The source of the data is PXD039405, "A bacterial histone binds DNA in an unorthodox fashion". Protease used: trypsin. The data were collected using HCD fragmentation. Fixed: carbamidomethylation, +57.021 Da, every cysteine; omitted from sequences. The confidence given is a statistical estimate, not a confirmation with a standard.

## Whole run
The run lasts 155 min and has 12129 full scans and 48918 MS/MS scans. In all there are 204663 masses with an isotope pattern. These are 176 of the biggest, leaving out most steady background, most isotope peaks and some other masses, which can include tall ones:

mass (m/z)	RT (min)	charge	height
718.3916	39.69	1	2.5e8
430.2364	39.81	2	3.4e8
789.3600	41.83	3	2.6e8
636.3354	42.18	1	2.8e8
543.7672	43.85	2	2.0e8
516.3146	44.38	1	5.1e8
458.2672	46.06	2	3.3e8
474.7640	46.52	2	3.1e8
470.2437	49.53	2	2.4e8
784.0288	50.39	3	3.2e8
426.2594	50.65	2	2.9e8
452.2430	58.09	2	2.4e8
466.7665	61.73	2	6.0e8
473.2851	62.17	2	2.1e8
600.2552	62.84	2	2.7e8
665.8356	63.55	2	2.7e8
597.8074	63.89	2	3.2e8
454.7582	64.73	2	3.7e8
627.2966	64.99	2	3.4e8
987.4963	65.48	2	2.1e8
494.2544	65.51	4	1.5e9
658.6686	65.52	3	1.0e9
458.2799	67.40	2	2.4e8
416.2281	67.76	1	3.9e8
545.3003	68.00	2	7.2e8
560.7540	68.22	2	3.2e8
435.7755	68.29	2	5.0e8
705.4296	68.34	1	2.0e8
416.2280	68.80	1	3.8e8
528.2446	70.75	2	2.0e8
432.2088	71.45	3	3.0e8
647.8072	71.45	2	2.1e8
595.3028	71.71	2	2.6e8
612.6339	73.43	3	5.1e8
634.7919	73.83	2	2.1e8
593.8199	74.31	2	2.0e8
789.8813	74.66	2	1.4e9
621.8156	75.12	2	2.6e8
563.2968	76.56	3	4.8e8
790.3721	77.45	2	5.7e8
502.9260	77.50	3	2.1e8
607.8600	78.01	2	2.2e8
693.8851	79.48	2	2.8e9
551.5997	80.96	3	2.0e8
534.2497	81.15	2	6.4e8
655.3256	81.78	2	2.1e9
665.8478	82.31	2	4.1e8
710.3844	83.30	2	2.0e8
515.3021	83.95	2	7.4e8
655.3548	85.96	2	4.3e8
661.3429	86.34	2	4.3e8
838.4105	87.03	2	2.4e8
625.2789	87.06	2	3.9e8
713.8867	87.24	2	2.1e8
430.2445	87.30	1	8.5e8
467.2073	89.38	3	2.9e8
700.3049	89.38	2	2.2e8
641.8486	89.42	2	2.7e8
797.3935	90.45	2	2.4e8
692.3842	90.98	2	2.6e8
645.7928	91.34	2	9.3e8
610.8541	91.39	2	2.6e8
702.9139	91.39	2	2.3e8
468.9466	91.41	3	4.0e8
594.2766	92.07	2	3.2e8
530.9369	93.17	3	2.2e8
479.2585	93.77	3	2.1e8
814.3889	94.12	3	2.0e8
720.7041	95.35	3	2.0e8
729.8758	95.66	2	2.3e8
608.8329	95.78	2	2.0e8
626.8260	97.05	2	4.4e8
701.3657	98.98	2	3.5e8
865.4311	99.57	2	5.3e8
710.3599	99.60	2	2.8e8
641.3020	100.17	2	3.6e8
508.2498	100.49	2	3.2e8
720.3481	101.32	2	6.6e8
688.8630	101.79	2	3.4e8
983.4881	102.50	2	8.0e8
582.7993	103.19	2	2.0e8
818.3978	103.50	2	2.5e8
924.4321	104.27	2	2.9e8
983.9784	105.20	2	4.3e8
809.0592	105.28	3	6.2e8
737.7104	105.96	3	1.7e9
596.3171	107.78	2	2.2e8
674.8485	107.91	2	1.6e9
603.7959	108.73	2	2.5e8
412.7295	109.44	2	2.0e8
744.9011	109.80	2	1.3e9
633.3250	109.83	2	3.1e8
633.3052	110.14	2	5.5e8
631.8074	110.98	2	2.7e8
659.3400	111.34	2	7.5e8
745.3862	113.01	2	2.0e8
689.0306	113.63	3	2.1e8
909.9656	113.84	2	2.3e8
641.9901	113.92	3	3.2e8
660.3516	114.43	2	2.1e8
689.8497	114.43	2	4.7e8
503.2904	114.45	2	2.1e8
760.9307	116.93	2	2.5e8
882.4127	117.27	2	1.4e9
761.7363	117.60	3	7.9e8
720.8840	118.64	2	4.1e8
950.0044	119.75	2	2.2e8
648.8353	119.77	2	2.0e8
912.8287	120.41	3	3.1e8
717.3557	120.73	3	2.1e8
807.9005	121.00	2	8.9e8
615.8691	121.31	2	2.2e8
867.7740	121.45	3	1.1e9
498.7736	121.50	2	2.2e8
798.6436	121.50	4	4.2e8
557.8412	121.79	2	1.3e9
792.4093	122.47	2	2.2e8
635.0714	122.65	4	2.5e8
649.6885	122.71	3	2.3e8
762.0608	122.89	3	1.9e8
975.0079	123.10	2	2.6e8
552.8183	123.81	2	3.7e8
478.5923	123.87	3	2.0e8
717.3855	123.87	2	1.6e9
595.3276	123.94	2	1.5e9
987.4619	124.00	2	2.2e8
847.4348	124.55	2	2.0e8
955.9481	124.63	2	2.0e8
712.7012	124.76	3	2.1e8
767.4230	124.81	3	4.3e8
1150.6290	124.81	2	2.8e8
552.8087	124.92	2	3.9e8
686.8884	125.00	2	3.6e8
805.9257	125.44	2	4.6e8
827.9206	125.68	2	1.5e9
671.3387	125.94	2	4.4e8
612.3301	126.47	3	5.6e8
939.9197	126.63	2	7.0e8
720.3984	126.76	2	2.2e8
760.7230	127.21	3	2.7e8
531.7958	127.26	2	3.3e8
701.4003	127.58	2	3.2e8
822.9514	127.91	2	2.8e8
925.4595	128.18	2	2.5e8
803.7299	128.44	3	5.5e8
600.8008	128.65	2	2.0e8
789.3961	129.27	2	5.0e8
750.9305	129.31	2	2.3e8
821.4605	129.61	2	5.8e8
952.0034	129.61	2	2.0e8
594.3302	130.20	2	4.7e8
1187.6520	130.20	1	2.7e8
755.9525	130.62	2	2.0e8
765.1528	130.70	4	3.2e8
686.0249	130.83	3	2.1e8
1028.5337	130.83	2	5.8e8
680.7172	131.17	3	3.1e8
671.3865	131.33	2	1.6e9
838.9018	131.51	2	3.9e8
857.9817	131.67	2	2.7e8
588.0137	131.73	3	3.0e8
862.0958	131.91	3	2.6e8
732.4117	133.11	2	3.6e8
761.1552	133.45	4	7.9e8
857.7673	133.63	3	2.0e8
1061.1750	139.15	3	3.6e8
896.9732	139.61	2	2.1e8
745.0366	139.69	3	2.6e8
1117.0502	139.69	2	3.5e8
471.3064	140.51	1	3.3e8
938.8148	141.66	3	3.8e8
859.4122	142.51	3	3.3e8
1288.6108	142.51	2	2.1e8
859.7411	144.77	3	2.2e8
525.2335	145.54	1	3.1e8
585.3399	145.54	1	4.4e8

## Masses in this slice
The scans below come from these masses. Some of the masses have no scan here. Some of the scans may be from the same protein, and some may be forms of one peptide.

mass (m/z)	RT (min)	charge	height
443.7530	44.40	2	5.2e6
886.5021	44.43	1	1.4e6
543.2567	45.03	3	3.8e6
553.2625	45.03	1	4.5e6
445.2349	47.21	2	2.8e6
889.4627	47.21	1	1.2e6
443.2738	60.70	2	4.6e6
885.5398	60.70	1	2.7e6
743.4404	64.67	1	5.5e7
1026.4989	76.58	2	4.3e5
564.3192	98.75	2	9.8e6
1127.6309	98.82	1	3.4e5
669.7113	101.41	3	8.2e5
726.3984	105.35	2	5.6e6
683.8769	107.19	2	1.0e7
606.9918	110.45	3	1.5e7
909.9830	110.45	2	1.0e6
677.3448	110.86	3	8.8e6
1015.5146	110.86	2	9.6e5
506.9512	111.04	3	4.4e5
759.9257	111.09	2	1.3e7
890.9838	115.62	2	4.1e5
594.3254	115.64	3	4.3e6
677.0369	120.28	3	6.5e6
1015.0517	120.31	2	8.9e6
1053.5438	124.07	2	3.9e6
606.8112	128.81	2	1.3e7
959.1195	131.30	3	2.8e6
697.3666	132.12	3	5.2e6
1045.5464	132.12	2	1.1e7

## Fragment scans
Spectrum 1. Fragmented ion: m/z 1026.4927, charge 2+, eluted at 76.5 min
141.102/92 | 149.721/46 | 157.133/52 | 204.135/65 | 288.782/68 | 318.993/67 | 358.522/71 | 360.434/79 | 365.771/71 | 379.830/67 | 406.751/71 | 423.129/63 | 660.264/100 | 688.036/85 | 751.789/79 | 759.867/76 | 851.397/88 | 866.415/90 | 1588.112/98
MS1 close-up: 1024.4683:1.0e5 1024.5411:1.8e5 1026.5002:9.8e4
Peak identities: none made
Rank 1: no reliable match

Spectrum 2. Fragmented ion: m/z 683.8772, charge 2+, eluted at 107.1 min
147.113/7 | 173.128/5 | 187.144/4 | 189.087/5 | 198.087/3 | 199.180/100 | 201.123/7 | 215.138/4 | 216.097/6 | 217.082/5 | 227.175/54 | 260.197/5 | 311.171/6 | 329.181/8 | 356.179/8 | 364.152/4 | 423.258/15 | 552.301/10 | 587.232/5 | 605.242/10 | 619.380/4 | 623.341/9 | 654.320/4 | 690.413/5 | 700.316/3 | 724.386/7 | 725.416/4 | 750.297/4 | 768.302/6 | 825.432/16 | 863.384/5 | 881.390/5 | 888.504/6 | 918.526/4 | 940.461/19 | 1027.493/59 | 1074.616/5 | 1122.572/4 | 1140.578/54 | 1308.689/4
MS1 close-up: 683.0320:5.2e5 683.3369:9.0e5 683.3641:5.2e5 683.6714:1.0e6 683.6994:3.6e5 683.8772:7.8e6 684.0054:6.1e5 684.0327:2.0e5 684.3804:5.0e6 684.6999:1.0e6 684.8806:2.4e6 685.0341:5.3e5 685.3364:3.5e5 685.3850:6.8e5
Peak identities:
147.113,y(1) +K
260.197,y(2) +L
423.258,y(3) +Y
552.301,y(4) +E
623.341,y(5) +A
724.386,y(6) +T
825.432,y(7) +T
940.461,y(8) +D
1027.493,y(9) +S
1140.578,y(10) +I
227.175,b(2) +LI
1122.572,y(10)-18
199.180,a(2)
173.128,int(IS-28)
189.087,int(DT-28)
201.123,int(IS)
217.082,int(DT)
364.152,int(AEY)
Rank 1: LIISDTTAEYLK (prob. 0.99)

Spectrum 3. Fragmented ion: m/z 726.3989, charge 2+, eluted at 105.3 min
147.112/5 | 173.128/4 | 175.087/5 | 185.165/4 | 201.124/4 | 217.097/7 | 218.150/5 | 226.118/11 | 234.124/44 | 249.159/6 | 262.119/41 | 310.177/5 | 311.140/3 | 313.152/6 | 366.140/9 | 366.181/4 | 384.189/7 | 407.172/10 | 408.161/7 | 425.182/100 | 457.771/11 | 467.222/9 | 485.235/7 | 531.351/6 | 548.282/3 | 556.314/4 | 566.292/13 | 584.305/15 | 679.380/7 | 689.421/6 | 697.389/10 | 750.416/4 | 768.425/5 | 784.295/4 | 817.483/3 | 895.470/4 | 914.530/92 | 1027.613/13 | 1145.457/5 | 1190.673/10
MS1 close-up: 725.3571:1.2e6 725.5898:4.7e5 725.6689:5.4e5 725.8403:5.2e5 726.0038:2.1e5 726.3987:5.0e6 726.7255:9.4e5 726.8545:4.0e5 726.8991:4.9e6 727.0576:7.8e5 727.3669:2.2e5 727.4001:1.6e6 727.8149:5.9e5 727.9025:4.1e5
Peak identities:
147.112,y(1) +K
218.150,y(2) +A
531.351,y(5) +TVI
689.421,y(7) +SA
817.483,y(8) +Q
914.530,y(9) +P
457.771,y(9)^2
1027.613,y(10) +I
1190.673,y(11) +Y
262.119,b(2) +NF
425.182,b(3) +Y
201.124,y(2)-17
407.172,b(3)-18
408.161,b(3)-17
234.124,a(2)
226.118,int(PQ)
311.140,int(FY)
313.152,int(PQS)
384.189,int(PQSA)
485.235,int(PQSAT)
584.305,int(PQSATV)
Rank 1: NFYIPQSATVIAK (prob. 0.99)

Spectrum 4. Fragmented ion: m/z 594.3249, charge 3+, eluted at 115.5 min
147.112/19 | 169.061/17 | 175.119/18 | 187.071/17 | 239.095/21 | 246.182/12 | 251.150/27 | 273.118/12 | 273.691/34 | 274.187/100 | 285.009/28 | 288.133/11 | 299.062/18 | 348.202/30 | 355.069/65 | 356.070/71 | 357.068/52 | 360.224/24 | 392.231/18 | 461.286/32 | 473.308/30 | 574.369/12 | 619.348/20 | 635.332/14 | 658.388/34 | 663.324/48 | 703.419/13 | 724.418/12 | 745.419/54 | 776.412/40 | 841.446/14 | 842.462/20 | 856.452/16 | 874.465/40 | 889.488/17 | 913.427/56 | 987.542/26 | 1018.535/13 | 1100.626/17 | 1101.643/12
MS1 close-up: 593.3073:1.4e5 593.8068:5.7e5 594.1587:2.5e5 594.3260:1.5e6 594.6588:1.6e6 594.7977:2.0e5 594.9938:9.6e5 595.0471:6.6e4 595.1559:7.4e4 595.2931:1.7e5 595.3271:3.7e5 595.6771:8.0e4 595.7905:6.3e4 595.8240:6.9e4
Peak identities:
147.112,y(1) +K
246.182,y(2) +V
360.224,y(3) +N
473.308,y(4) +L
658.388,y(6) +GQ
745.419,y(7) +S
874.465,y(8) +E
987.542,y(9) +I
1100.626,y(10) +L
619.348,y(11)^2 +H
724.418,y(13)^2 +PL
187.071,b(2) +EG
856.452,y(8)-18
169.061,b(2)-18
663.324,b(6)-18
776.412,b(7)-18
889.488,b(8)-18
1018.535,b(9)-18
251.150,int(LH)
273.118,int(SGQ)
348.202,int(PLH)
461.286,int(PLHL)
574.369,int(PLHLI)
Rank 1: EGFPLHLIESGQLNVK (prob. 0.99)

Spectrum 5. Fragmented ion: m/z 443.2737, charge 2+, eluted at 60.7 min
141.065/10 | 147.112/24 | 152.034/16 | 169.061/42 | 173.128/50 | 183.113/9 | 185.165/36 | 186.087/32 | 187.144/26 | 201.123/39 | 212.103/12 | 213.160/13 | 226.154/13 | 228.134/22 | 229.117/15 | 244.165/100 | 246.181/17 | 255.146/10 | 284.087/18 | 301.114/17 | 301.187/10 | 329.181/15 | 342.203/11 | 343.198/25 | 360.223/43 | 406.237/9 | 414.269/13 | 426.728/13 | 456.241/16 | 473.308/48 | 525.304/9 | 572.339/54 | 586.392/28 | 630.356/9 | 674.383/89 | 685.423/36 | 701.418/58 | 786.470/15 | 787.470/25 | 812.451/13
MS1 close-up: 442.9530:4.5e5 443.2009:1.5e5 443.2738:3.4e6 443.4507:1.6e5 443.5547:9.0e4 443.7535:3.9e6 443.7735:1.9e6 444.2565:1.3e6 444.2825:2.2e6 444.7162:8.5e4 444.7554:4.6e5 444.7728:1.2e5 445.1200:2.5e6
Peak identities:
147.112,y(1) +K
244.165,y(2) +P
414.269,y(4) +AV
572.339,y(6) +GT
685.423,y(7) +I
786.470,y(8) +T
201.123,b(2) +VT
226.154,y(2)-18
183.113,b(2)-18
525.304,b(6)-18
173.128,a(2)
329.181,int(GTAV)
343.198,int(IGTA)
Rank 1: VTIGTAVPK (prob. 0.99)
Apparently also in the isolation window: GQDIINVK (2+), giving b(2) 186.087, y(2) 246.181, b(3) 301.114, y(3) 360.223, y(4) 473.308, y(5) 586.392, y(6) 701.418

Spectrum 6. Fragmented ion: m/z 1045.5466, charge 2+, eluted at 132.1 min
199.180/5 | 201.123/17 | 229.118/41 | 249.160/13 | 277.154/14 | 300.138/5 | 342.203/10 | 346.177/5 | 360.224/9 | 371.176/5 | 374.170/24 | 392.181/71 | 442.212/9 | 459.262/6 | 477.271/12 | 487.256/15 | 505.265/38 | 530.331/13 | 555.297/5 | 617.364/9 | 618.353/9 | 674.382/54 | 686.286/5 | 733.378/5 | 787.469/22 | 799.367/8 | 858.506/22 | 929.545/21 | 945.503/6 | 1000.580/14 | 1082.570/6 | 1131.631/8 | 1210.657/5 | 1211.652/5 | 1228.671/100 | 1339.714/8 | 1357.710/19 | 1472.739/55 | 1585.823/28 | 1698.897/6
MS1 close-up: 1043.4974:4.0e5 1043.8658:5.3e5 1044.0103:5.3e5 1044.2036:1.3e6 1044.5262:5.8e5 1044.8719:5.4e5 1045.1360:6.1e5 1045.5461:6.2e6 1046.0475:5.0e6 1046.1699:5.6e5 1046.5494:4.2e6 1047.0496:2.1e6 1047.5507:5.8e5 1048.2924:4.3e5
Peak identities:
360.224,y(3) +NVK
530.331,y(5) +GL
617.364,y(6) +S
674.382,y(7) +G
787.469,y(8) +I
858.506,y(9) +A
929.545,y(10) +A
1000.580,y(11) +A
1131.631,y(12) +M
1228.671,y(13) +P
1357.710,y(14) +E
1472.739,y(15) +D
1585.823,y(16) +I
1698.897,y(17) +L
229.118,b(2) +EV
392.181,b(3) +Y
505.265,b(4) +L
618.353,b(5) +I
733.378,b(6) +D
1210.657,y(13)-18
1211.652,y(13)-17
1339.714,y(14)-18
374.170,b(3)-18
487.256,b(4)-18
201.123,a(2)
477.271,a(4)
249.160,int(YL-28)
277.154,int(YL)
300.138,int(PMA)
342.203,int(LID)
371.176,int(PMAA)
442.212,int(PMAAA)
555.297,int(PMAAAI)
Rank 1: EVYLIDEPMAAAIGSGLNVK (prob. 0.99)

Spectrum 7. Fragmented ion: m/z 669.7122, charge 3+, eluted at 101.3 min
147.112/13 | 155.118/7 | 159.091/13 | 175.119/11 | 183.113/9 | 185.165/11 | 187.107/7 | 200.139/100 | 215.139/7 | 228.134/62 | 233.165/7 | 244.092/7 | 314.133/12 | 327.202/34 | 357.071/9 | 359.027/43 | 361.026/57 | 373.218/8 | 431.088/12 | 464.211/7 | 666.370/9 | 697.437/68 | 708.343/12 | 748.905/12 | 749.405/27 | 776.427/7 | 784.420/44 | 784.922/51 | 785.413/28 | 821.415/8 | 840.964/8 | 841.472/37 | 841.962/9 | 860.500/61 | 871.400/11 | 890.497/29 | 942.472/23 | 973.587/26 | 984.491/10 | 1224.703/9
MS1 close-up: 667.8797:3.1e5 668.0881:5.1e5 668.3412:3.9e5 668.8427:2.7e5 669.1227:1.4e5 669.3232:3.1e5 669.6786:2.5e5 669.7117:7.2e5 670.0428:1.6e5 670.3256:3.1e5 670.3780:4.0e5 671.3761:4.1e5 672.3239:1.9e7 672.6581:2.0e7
Peak identities:
175.119,y(1) +R
697.437,y(7)
860.500,y(8) +Y
973.587,y(9) +I
748.905,y(16)^2
784.420,y(17)^2 +A
840.964,y(18)^2 +I
890.497,y(19)^2 +V
228.134,b(2) +NI
327.202,b(3) +V
200.139,a(2)
784.922,y(17)^2 isotope
Rank 1: NIVIAGGGTGGHIYPGIAIAR (prob. 0.90)

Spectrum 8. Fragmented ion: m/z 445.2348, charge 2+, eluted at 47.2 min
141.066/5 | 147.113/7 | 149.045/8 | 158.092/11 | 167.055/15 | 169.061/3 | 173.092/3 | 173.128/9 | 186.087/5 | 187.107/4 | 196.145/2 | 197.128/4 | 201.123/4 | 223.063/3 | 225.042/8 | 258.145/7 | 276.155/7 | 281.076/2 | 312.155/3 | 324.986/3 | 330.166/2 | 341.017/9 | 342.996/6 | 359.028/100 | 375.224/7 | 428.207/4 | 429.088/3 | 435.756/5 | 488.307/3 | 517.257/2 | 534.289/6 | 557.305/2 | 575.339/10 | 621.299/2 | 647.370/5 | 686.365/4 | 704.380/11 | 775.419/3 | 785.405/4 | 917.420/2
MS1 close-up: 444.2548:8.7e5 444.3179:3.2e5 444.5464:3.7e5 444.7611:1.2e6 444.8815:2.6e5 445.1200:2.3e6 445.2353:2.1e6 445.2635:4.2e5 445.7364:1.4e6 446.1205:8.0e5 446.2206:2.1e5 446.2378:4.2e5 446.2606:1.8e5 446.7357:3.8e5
Peak identities:
147.113,y(1) +K
276.155,y(2) +E
375.224,y(3) +V
488.307,y(4) +L
575.339,y(5) +S
704.380,y(6) +E
775.419,y(7) +A
186.087,b(2) +NA
258.145,y(2)-18
686.365,y(6)-18
169.061,b(2)-17
158.092,a(2)
312.155,int(ESL-18)
330.166,int(ESL)
Rank 1: NAESLVEK (prob. 0.99)

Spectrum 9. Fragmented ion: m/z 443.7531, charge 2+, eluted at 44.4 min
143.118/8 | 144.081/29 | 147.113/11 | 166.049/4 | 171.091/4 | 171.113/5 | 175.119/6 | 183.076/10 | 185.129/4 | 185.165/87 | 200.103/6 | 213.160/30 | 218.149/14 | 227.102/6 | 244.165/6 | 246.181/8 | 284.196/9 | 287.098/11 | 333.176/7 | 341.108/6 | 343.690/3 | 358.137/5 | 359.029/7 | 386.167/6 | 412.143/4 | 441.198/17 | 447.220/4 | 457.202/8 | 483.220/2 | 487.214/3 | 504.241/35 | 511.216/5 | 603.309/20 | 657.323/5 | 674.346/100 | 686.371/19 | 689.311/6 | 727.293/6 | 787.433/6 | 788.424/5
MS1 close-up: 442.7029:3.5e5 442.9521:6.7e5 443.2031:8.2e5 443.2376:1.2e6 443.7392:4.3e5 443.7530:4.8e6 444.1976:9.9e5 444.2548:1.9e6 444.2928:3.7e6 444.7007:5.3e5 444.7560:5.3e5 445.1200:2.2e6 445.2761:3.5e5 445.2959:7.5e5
Peak identities:
147.113,y(1) +K
218.149,y(2) +A
333.176,y(3) +D
447.220,y(4) +N
504.241,y(5) +G
603.309,y(6) +V
674.346,y(7) +A
787.433,y(8) +I
213.160,b(2) +VI
284.196,b(3) +A
487.214,y(5)-17
657.323,y(7)-17
185.165,a(2)
143.118,int(AV-28)
171.113,int(AV)
185.129,int(IA)
287.098,int(GND)
358.137,int(GNDA)
386.167,int(VGND)
Rank 1: VIAVGNDAK (prob. 0.99)

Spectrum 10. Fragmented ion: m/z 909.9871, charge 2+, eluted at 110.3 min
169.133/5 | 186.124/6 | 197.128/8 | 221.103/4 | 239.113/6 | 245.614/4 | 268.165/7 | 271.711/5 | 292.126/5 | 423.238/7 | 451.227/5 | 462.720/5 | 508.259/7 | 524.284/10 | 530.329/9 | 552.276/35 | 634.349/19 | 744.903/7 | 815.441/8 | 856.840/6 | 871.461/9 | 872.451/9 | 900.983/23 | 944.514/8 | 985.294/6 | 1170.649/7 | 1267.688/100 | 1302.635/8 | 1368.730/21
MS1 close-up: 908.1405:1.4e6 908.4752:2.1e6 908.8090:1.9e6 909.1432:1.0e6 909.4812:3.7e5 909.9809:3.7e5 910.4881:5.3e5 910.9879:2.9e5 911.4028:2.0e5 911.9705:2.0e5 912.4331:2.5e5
Peak identities:
530.329,y(4)
1170.649,y(10)
1267.688,y(11) +P
634.349,y(11)^2
1368.730,y(12) +T
451.227,b(4)
552.276,b(5) +T
423.238,a(4)
524.284,a(5)
900.983,parent-18^2
221.103,int(HT-18)
239.113,int(HT)
Rank 1: ALEHTPPELVSDIIER (prob. 0.90)

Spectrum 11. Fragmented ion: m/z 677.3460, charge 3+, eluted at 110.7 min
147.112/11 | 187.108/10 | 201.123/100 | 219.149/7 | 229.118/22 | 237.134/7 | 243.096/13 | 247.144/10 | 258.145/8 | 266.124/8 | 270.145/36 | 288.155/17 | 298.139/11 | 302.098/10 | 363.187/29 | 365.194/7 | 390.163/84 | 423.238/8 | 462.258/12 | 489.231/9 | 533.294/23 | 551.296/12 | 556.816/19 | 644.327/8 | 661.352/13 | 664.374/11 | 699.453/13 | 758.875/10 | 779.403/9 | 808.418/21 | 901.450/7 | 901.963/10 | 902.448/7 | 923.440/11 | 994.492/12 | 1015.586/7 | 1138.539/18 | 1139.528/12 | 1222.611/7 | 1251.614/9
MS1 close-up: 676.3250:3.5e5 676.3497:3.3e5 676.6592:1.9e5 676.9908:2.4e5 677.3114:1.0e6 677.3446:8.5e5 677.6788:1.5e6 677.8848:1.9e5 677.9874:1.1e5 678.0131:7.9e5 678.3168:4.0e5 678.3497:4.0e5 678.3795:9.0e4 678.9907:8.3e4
Peak identities:
147.112,y(1) +K
363.187,y(3) +SE
462.258,y(4) +V
533.294,y(5) +A
661.352,y(6) +Q
808.418,y(7) +F
923.440,y(8) +D
994.492,y(9) +A
1138.539,y(11) +GS
1251.614,y(12) +L
758.875,y(14)^2 +HQ
901.450,y(17)^2 +SVV
229.118,b(2) +DL
779.403,b(7)
1222.611,b(12)
258.145,y(2)-18
644.327,y(6)-17
489.231,y(9)-17^2
298.139,b(3)-18
201.123,a(2)
288.155,a(3)
187.108,int(SV)
237.134,int(VH)
266.124,int(HQ)
365.194,int(VHQ)
423.238,int(SVVH)
Rank 1: DLSVVHQLGSADFQAVSEK (prob. 0.99)

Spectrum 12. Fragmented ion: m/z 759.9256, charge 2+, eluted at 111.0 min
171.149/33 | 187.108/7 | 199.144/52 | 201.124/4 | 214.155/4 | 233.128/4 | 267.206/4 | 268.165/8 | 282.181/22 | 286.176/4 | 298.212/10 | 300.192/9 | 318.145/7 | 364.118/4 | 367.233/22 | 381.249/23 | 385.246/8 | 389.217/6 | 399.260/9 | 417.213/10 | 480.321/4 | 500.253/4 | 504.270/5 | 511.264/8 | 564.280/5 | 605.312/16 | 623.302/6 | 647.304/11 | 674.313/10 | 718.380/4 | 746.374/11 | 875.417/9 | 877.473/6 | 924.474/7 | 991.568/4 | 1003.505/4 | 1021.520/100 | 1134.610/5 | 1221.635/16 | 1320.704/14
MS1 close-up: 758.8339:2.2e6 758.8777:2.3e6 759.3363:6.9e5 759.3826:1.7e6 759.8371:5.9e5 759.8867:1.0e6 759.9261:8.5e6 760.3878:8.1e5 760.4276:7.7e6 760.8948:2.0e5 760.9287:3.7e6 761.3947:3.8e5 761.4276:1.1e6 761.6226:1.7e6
Peak identities:
504.270,y(4)
605.312,y(5) +T
924.474,y(8) +YGV
1021.520,y(9) +P
511.264,y(9)^2
1134.610,y(10) +L
1221.635,y(11) +S
1320.704,y(12) +V
199.144,b(2) +VV
298.212,b(3) +V
385.246,b(4) +S
1003.505,y(9)-18
367.233,b(4)-18
480.321,b(5)-18
171.149,a(2)
187.108,int(VS)
201.124,int(SL)
268.165,int(VVS-18)
282.181,int(VSL-18)
286.176,int(VVS)
300.192,int(VSL)
318.145,int(PYG)
399.260,int(VVSL)
417.213,int(PYGV)
647.304,int(PYGVTE)
Rank 1: VVVSLPYGVTEVEK (prob. 0.99)

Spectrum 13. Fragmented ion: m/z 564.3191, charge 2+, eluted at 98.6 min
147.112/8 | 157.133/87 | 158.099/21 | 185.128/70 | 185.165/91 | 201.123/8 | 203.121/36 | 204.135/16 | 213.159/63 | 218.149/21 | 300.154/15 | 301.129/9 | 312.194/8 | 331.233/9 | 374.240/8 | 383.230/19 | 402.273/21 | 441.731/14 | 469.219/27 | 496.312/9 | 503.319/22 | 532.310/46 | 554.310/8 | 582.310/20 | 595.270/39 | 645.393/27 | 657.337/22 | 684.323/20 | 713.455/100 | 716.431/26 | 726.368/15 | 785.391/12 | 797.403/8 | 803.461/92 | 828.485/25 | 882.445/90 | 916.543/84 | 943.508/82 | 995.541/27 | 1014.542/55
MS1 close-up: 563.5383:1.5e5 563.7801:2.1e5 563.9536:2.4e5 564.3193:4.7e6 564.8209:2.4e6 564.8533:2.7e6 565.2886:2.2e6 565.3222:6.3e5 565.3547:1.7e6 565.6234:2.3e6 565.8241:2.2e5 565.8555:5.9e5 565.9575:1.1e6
Peak identities:
147.112,y(1) +K
218.149,y(2) +A
331.233,y(3) +I
402.273,y(4) +A
503.319,y(5) +T
713.455,y(7) +PL
828.485,y(8) +D
943.508,y(9) +D
1014.542,y(10) +A
185.128,b(2) +IA
300.154,b(3) +D
726.368,b(7)
797.403,b(8) +A
201.123,y(2)-17
157.133,a(2)
312.194,int(PLT)
383.230,int(PLTA)
496.312,int(PLTAI)
Rank 1: IADDPLTAIAK (prob. 0.99)
Apparently also in the isolation window: VIISALGTGIGK (2+), giving y(2) 204.135, b(2) 213.159, y(4) 374.240, y(6) 532.310, y(7) 645.393, y(8) 716.431, y(9) 803.461, y(10) 916.543

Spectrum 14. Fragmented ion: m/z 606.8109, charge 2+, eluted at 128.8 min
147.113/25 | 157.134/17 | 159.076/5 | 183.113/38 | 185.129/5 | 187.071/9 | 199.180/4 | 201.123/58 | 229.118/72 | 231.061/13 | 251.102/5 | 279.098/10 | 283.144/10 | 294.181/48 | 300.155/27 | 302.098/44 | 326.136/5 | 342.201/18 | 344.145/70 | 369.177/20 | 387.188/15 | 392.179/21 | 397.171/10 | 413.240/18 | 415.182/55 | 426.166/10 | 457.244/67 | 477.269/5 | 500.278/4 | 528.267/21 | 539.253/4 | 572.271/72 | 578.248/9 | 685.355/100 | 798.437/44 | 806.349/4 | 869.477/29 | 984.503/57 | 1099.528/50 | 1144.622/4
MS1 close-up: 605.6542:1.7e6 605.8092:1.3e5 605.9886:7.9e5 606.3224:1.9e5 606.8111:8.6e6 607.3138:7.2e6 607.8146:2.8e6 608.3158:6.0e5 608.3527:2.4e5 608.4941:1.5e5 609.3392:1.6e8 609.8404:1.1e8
Peak identities:
147.113,y(1) +K
294.181,y(2) +F
457.244,y(3) +Y
572.271,y(4) +D
685.355,y(5) +I
798.437,y(6) +I
869.477,y(7) +A
984.503,y(8) +D
1099.528,y(9) +D
229.118,b(2) +LD
344.145,b(3) +D
415.182,b(4) +A
528.267,b(5) +I
326.136,b(3)-18
397.171,b(4)-18
201.123,a(2)
387.188,a(4)
157.134,int(AI-28)
159.076,int(DA-28)
185.129,int(AI)
187.071,int(DA)
231.061,int(DD)
251.102,int(DY-28)
279.098,int(DY)
300.155,int(DAI)
302.098,int(DDA)
342.201,int(IID)
392.179,int(IDY)
413.240,int(DAII)
426.166,int(DYF)
539.253,int(IDYF)
Rank 1: LDDAIIDYFK (prob. 0.99)

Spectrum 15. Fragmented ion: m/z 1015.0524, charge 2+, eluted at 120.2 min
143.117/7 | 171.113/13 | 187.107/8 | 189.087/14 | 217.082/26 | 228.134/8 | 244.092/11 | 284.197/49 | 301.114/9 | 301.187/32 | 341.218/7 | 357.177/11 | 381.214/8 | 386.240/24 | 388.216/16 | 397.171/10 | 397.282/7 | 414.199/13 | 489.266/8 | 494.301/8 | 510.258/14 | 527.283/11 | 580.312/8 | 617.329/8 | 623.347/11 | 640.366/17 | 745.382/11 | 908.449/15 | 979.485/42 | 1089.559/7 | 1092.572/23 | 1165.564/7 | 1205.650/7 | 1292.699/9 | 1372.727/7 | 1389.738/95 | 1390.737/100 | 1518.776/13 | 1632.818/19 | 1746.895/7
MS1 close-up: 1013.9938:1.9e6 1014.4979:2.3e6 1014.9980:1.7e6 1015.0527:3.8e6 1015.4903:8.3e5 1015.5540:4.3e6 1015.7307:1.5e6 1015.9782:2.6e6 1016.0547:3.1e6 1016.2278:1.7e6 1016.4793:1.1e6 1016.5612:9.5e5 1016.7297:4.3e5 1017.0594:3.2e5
Peak identities:
301.187,y(3) +PGK
388.216,y(4) +S
489.266,y(5) +T
617.329,y(6) +Q
745.382,y(7) +Q
908.449,y(8) +Y
979.485,y(9) +A
1092.572,y(10) +I
1205.650,y(11) +L
1389.738,y(13) +PS
1518.776,y(14) +E
1632.818,y(15) +N
171.113,b(2) +GI
284.197,b(3) +I
397.282,b(4) +L
640.366,b(6) +NE
187.107,y(2)-17
494.301,b(5)-17
143.117,a(2)
189.087,int(TS)
228.134,int(LN)
244.092,int(NE)
341.218,int(ILN)
357.177,int(LNE)
414.199,int(QTSP)
1390.737,y(13) isotope
Rank 1: GIILNEPSLIAYQQTSPGK (prob. 0.99)

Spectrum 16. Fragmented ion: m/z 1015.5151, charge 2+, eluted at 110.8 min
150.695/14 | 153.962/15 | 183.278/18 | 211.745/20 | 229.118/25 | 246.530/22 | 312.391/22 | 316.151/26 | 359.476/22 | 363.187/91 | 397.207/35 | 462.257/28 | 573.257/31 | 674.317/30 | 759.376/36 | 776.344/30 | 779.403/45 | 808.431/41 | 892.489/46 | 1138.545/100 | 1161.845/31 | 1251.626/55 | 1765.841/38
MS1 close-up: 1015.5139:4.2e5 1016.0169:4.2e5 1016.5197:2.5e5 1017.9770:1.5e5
Same neutral mass as scan 11, in a different charge state and at about the same time. Shared peaks include scan 11's b(2), b(7), y(3), y(4), y(7), y(11) and y(12).
Peak identities:
363.187,y(3) +SEK
462.257,y(4) +V
808.431,y(7) +FQA
1138.545,y(11)
1251.626,y(12) +L
229.118,b(2) +DL
316.151,b(3) +S
779.403,b(7)
892.489,b(8) +L
397.207,b(4)-18
Rank 1: DLSVVHQLGSADFQAVSEK (prob. 0.90)

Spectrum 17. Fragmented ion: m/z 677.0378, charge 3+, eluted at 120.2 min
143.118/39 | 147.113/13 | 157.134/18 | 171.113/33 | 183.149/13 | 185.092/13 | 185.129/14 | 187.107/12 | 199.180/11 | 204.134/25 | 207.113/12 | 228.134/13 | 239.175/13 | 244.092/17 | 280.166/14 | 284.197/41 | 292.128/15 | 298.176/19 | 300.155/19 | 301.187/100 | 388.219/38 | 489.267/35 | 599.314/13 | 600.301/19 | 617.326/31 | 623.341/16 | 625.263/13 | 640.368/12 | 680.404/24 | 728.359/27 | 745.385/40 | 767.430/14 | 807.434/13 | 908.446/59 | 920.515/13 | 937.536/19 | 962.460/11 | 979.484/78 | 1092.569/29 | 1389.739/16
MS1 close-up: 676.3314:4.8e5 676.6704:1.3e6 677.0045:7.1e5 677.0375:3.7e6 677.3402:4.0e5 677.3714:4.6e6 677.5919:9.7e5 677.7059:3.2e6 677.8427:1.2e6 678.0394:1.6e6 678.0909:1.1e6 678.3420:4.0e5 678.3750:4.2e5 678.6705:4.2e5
Same neutral mass as scan 15, at another charge and at about the same time. The peaks in common include scan 15's y(4), y(5), y(6), y(7), y(8), y(9), y(10) and y(13).
Peak identities:
147.113,y(1) +K
204.134,y(2) +G
301.187,y(3) +P
388.219,y(4) +S
489.267,y(5) +T
617.326,y(6) +Q
745.385,y(7) +Q
908.446,y(8) +Y
979.484,y(9) +A
1092.569,y(10) +I
1389.739,y(13) +PSL
171.113,b(2) +GI
284.197,b(3) +I
640.368,b(6) +LNE
937.536,b(9) +PSL
187.107,y(2)-17
599.314,y(6)-18
600.301,y(6)-17
728.359,y(7)-17
962.460,y(9)-17
623.341,b(6)-17
920.515,b(9)-17
143.118,a(2)
157.134,int(IA-28)
185.092,int(PS)
185.129,int(IA)
228.134,int(LN)
244.092,int(NE)
280.166,int(PSL-18)
292.128,int(YQ)
298.176,int(PSL)
Rank 1: GIILNEPSLIAYQQTSPGK (prob. 0.99)

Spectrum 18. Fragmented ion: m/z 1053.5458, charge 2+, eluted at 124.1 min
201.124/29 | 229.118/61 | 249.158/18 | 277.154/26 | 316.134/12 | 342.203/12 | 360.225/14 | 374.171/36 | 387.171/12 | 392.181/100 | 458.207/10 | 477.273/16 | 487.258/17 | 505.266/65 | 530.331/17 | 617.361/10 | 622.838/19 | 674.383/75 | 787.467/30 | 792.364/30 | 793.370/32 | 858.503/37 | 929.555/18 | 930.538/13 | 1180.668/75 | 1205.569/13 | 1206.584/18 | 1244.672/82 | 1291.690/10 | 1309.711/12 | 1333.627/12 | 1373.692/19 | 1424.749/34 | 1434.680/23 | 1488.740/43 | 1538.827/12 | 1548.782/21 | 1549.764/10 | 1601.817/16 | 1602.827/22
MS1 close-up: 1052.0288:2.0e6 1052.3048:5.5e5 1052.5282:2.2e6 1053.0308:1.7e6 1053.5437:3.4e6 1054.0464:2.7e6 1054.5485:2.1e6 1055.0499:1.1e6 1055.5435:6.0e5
Against scan 6, the neutral mass is about 16.00 Da heavier. Recurring here: that scan's b(3), b(4), y(3), y(5), y(6), y(7), y(8) and y(9). Shifted by that mass: that scan's y(13) to 1244.672, y(15) to 1488.740, y(16) to 1601.817.
Peak identities:
360.225,y(3) +NVK
530.331,y(5) +GL
617.361,y(6) +S
674.383,y(7) +G
787.467,y(8) +I
858.503,y(9) +A
1244.672,y(13)
622.838,y(13)^2
1488.740,y(15) +DE
1601.817,y(16) +I
229.118,b(2) +EV
392.181,b(3) +Y
505.266,b(4) +L
1180.668,y(13)-64
1309.711,y(14)-64
374.171,b(3)-18
487.258,b(4)-18
201.124,a(2)
477.273,a(4)
249.158,int(YL-28)
277.154,int(YL)
316.134,int(PM[Oxidation]A)
342.203,int(LID)
387.171,int(PM[Oxidation]AA)
458.207,int(PM[Oxidation]AAA)
1602.827,y(16) isotope
Rank 1: EVYLIDEPM[Oxidation]AAAIGSGLNVK (prob. 0.99)

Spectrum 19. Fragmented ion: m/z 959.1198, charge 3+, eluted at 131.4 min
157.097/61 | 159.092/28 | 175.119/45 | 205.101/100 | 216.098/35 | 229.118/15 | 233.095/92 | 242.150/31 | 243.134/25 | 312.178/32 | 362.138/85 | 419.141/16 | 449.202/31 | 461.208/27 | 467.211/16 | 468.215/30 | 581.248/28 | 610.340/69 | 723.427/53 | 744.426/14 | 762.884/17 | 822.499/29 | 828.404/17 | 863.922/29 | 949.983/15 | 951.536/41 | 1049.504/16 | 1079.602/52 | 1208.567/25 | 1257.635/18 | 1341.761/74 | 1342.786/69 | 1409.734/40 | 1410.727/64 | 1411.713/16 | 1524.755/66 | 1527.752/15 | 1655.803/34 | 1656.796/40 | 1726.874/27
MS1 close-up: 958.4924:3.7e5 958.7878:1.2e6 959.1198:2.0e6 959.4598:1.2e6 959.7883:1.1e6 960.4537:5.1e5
Peak identities:
175.119,y(1) +R
312.178,y(2) +H
610.340,y(5) +NAI
723.427,y(6) +I
822.499,y(7) +V
951.536,y(8) +E
1079.602,y(9) +Q
1656.796,y(14)
233.095,b(2) +TM
362.138,b(3) +E
461.208,b(4) +V
205.101,a(2)
157.097,int(VG)
229.118,int(EV)
242.150,int(GLA)
419.141,int(SSED)
Rank 1: TMEVSSEDVGLAM[Dioxidation]NNSVQEVINAIHR (prob. 0.25)

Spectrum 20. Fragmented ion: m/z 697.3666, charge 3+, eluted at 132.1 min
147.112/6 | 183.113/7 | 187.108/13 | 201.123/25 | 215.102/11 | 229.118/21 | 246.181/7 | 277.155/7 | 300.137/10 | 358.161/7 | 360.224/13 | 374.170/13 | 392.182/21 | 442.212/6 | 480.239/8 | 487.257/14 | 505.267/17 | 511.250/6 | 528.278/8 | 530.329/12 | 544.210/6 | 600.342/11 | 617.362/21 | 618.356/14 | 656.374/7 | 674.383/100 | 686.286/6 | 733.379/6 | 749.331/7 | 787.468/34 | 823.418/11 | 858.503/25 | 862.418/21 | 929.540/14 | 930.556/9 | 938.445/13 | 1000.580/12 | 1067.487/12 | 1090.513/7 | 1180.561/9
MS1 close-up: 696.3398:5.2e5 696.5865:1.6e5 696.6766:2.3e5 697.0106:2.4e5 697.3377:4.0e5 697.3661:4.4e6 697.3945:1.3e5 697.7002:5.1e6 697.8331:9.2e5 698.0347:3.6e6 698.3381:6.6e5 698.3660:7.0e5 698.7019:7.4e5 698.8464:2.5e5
The same neutral mass as scan 6, in a different charge state and at about the same time. The peaks in common include that scan's y(3), y(5), y(6), y(7), y(8), y(9), y(10) and y(11).
Peak identities:
147.112,y(1) +K
246.181,y(2) +V
360.224,y(3) +N
530.329,y(5) +GL
617.362,y(6) +S
674.383,y(7) +G
787.468,y(8) +I
858.503,y(9) +A
929.540,y(10) +A
1000.580,y(11) +A
229.118,b(2) +EV
392.182,b(3) +Y
505.267,b(4) +L
618.356,b(5) +I
733.379,b(6) +D
862.418,b(7) +E
1090.513,b(9) +PM
656.374,y(7)-18
374.170,b(3)-18
487.257,b(4)-18
600.342,b(5)-18
201.123,a(2)
277.155,int(YL)
300.137,int(PMA)
358.161,int(IDE)
442.212,int(PMAAA)
Rank 1: EVYLIDEPMAAAIGSGLNVK (prob. 0.99)
Apparently also in the isolation window: DVLEDFEIQMR (2+), giving b(2) 215.102, y(6) 823.418, y(7) 938.445, y(8) 1067.487, y(9) 1180.561

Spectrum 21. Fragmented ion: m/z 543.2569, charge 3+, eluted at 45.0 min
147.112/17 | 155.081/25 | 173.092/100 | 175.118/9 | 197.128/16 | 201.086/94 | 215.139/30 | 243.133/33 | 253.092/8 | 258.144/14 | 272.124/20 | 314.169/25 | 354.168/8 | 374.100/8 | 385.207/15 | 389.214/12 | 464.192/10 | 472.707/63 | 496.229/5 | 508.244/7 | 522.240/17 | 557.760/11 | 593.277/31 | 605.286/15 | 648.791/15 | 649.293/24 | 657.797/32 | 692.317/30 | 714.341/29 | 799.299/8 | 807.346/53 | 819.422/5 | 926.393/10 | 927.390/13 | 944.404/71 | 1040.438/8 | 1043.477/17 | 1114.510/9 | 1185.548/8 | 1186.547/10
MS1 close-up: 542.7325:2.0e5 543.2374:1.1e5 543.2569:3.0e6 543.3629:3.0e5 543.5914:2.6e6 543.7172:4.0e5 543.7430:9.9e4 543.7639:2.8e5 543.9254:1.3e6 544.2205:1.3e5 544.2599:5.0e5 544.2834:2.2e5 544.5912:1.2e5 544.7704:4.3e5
Peak identities:
147.112,y(1) +K
389.214,y(3) +NQ
605.286,y(5) +SE
692.317,y(6) +S
807.346,y(7) +D
944.404,y(8) +H
472.707,y(8)^2
1043.477,y(9) +V
522.240,y(9)^2
1114.510,y(10) +A
557.760,y(10)^2
1185.548,y(11) +A
593.277,y(11)^2
657.797,y(12)^2 +E
714.341,y(13)^2 +I
201.086,b(2) +AE
314.169,b(3) +I
258.144,y(2)-17
926.393,y(8)-18
464.192,y(8)-17^2
648.791,y(12)-18^2
173.092,a(2)
215.139,int(EI-28)
243.133,int(EI)
253.092,int(HD)
272.124,int(EAA)
385.207,int(IEAA)
649.293,y(12)-18^2 isotope
1186.547,y(11) isotope
Rank 1: AEIEAAVHDSSENQK (prob. 0.99)

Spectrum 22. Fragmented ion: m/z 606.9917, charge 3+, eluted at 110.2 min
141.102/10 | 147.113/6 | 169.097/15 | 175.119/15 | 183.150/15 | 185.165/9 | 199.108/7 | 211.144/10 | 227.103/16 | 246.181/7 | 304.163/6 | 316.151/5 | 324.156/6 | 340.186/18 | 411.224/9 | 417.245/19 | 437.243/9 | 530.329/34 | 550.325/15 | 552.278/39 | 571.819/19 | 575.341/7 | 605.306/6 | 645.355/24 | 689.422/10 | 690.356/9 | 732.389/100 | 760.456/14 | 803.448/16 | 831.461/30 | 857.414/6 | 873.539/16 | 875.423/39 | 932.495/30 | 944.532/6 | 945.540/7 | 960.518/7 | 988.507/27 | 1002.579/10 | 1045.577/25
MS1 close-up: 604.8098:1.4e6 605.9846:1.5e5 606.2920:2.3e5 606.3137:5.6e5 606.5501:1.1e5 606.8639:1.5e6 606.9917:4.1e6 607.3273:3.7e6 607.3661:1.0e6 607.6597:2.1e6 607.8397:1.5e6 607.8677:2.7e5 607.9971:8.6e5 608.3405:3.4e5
Peak identities:
175.119,y(1) +R
304.163,y(2) +E
417.245,y(3) +I
530.329,y(4) +I
645.355,y(5) +D
732.389,y(6) +S
831.461,y(7) +V
944.532,y(8) +L
552.278,b(5)
875.423,b(8) +PPE
988.507,b(9) +L
857.414,b(8)-18
960.518,a(9)
199.108,int(TP)
227.103,int(PE)
316.151,int(SDI)
324.156,int(PPE)
340.186,int(PEL)
437.243,int(PPEL)
945.540,y(8) isotope
Rank 1: ALEHTPPELVSDIIER (prob. 0.99)
Apparently also in the isolation window: APLELDLSEVK (2+), giving y(1) 147.113, b(2) 169.097, y(2) 246.181, b(4) 411.224, y(5) 575.341, y(7) 803.448, y(8) 932.495, y(9) 1045.577

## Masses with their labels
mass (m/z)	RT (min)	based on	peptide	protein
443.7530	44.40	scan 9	VIAVGNDAK	mreB
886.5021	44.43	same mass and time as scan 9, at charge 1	VIAVGNDAK	mreB
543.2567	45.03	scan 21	AEIEAAVHDSSENQK	murG
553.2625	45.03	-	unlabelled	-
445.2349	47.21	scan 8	NAESLVEK	murG
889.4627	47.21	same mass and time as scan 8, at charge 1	NAESLVEK	murG
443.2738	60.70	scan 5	VTIGTAVPK	mreB
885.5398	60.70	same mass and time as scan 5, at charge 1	VTIGTAVPK	mreB
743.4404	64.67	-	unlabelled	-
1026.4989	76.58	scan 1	unlabelled	-
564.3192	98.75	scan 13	IADDPLTAIAK	mreB
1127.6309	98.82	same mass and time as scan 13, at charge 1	IADDPLTAIAK	mreB
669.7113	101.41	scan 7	NIVIAGGGTGGHIYPGIAIAR	murG
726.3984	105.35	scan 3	NFYIPQSATVIAK	murG
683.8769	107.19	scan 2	LIISDTTAEYLK	mreB
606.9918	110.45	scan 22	ALEHTPPELVSDIIER	mreB
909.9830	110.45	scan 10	ALEHTPPELVSDIIER	mreB
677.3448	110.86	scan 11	DLSVVHQLGSADFQAVSEK	murG
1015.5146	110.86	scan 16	DLSVVHQLGSADFQAVSEK	murG
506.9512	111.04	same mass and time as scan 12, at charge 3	VVVSLPYGVTEVEK	mreB
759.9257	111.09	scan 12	VVVSLPYGVTEVEK	mreB
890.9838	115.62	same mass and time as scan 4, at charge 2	EGFPLHLIESGQLNVK	murG
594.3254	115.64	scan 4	EGFPLHLIESGQLNVK	murG
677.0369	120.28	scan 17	GIILNEPSLIAYQQTSPGK	mreB
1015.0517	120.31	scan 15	GIILNEPSLIAYQQTSPGK	mreB
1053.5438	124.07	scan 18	EVYLIDEPM[Oxidation]AAAIGSGLNVK	mreB
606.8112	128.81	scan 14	LDDAIIDYFK	mreB
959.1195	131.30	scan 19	TMEVSSEDVGLAM[Dioxidation]NNSVQEVINAIHR (only a guess)	a variant or close relative of mreB, if the peptide is right
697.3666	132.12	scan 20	EVYLIDEPMAAAIGSGLNVK	mreB
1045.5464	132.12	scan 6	EVYLIDEPMAAAIGSGLNVK	mreB

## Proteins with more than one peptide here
- Scans 2, 5, 6, 9, 10, 12, 13, 14, 15, 17, 18, 20 and 22: 9 peptides of Cell shape-determining protein MreB (mreB, Q6MMA0). These scans cover residues 33-51, 54-62, 111-124, 138-157, 195-204, 209-229, 275-290 and 318-328 of its 347 residues. Scan 19 may belong here too.
- Scans 3, 4, 7, 8, 11, 16 and 21: 6 peptides of UDP-N-acetylglucosamine--N-acetylmuramyl-(pentapeptide) pyrophosphoryl-undecaprenol N-acetylglucosamine transferase (murG, Q6MIG1). These scans cover residues 6-26, 54-69, 170-184, 216-234, 295-302 and 341-353 of its 357 residues.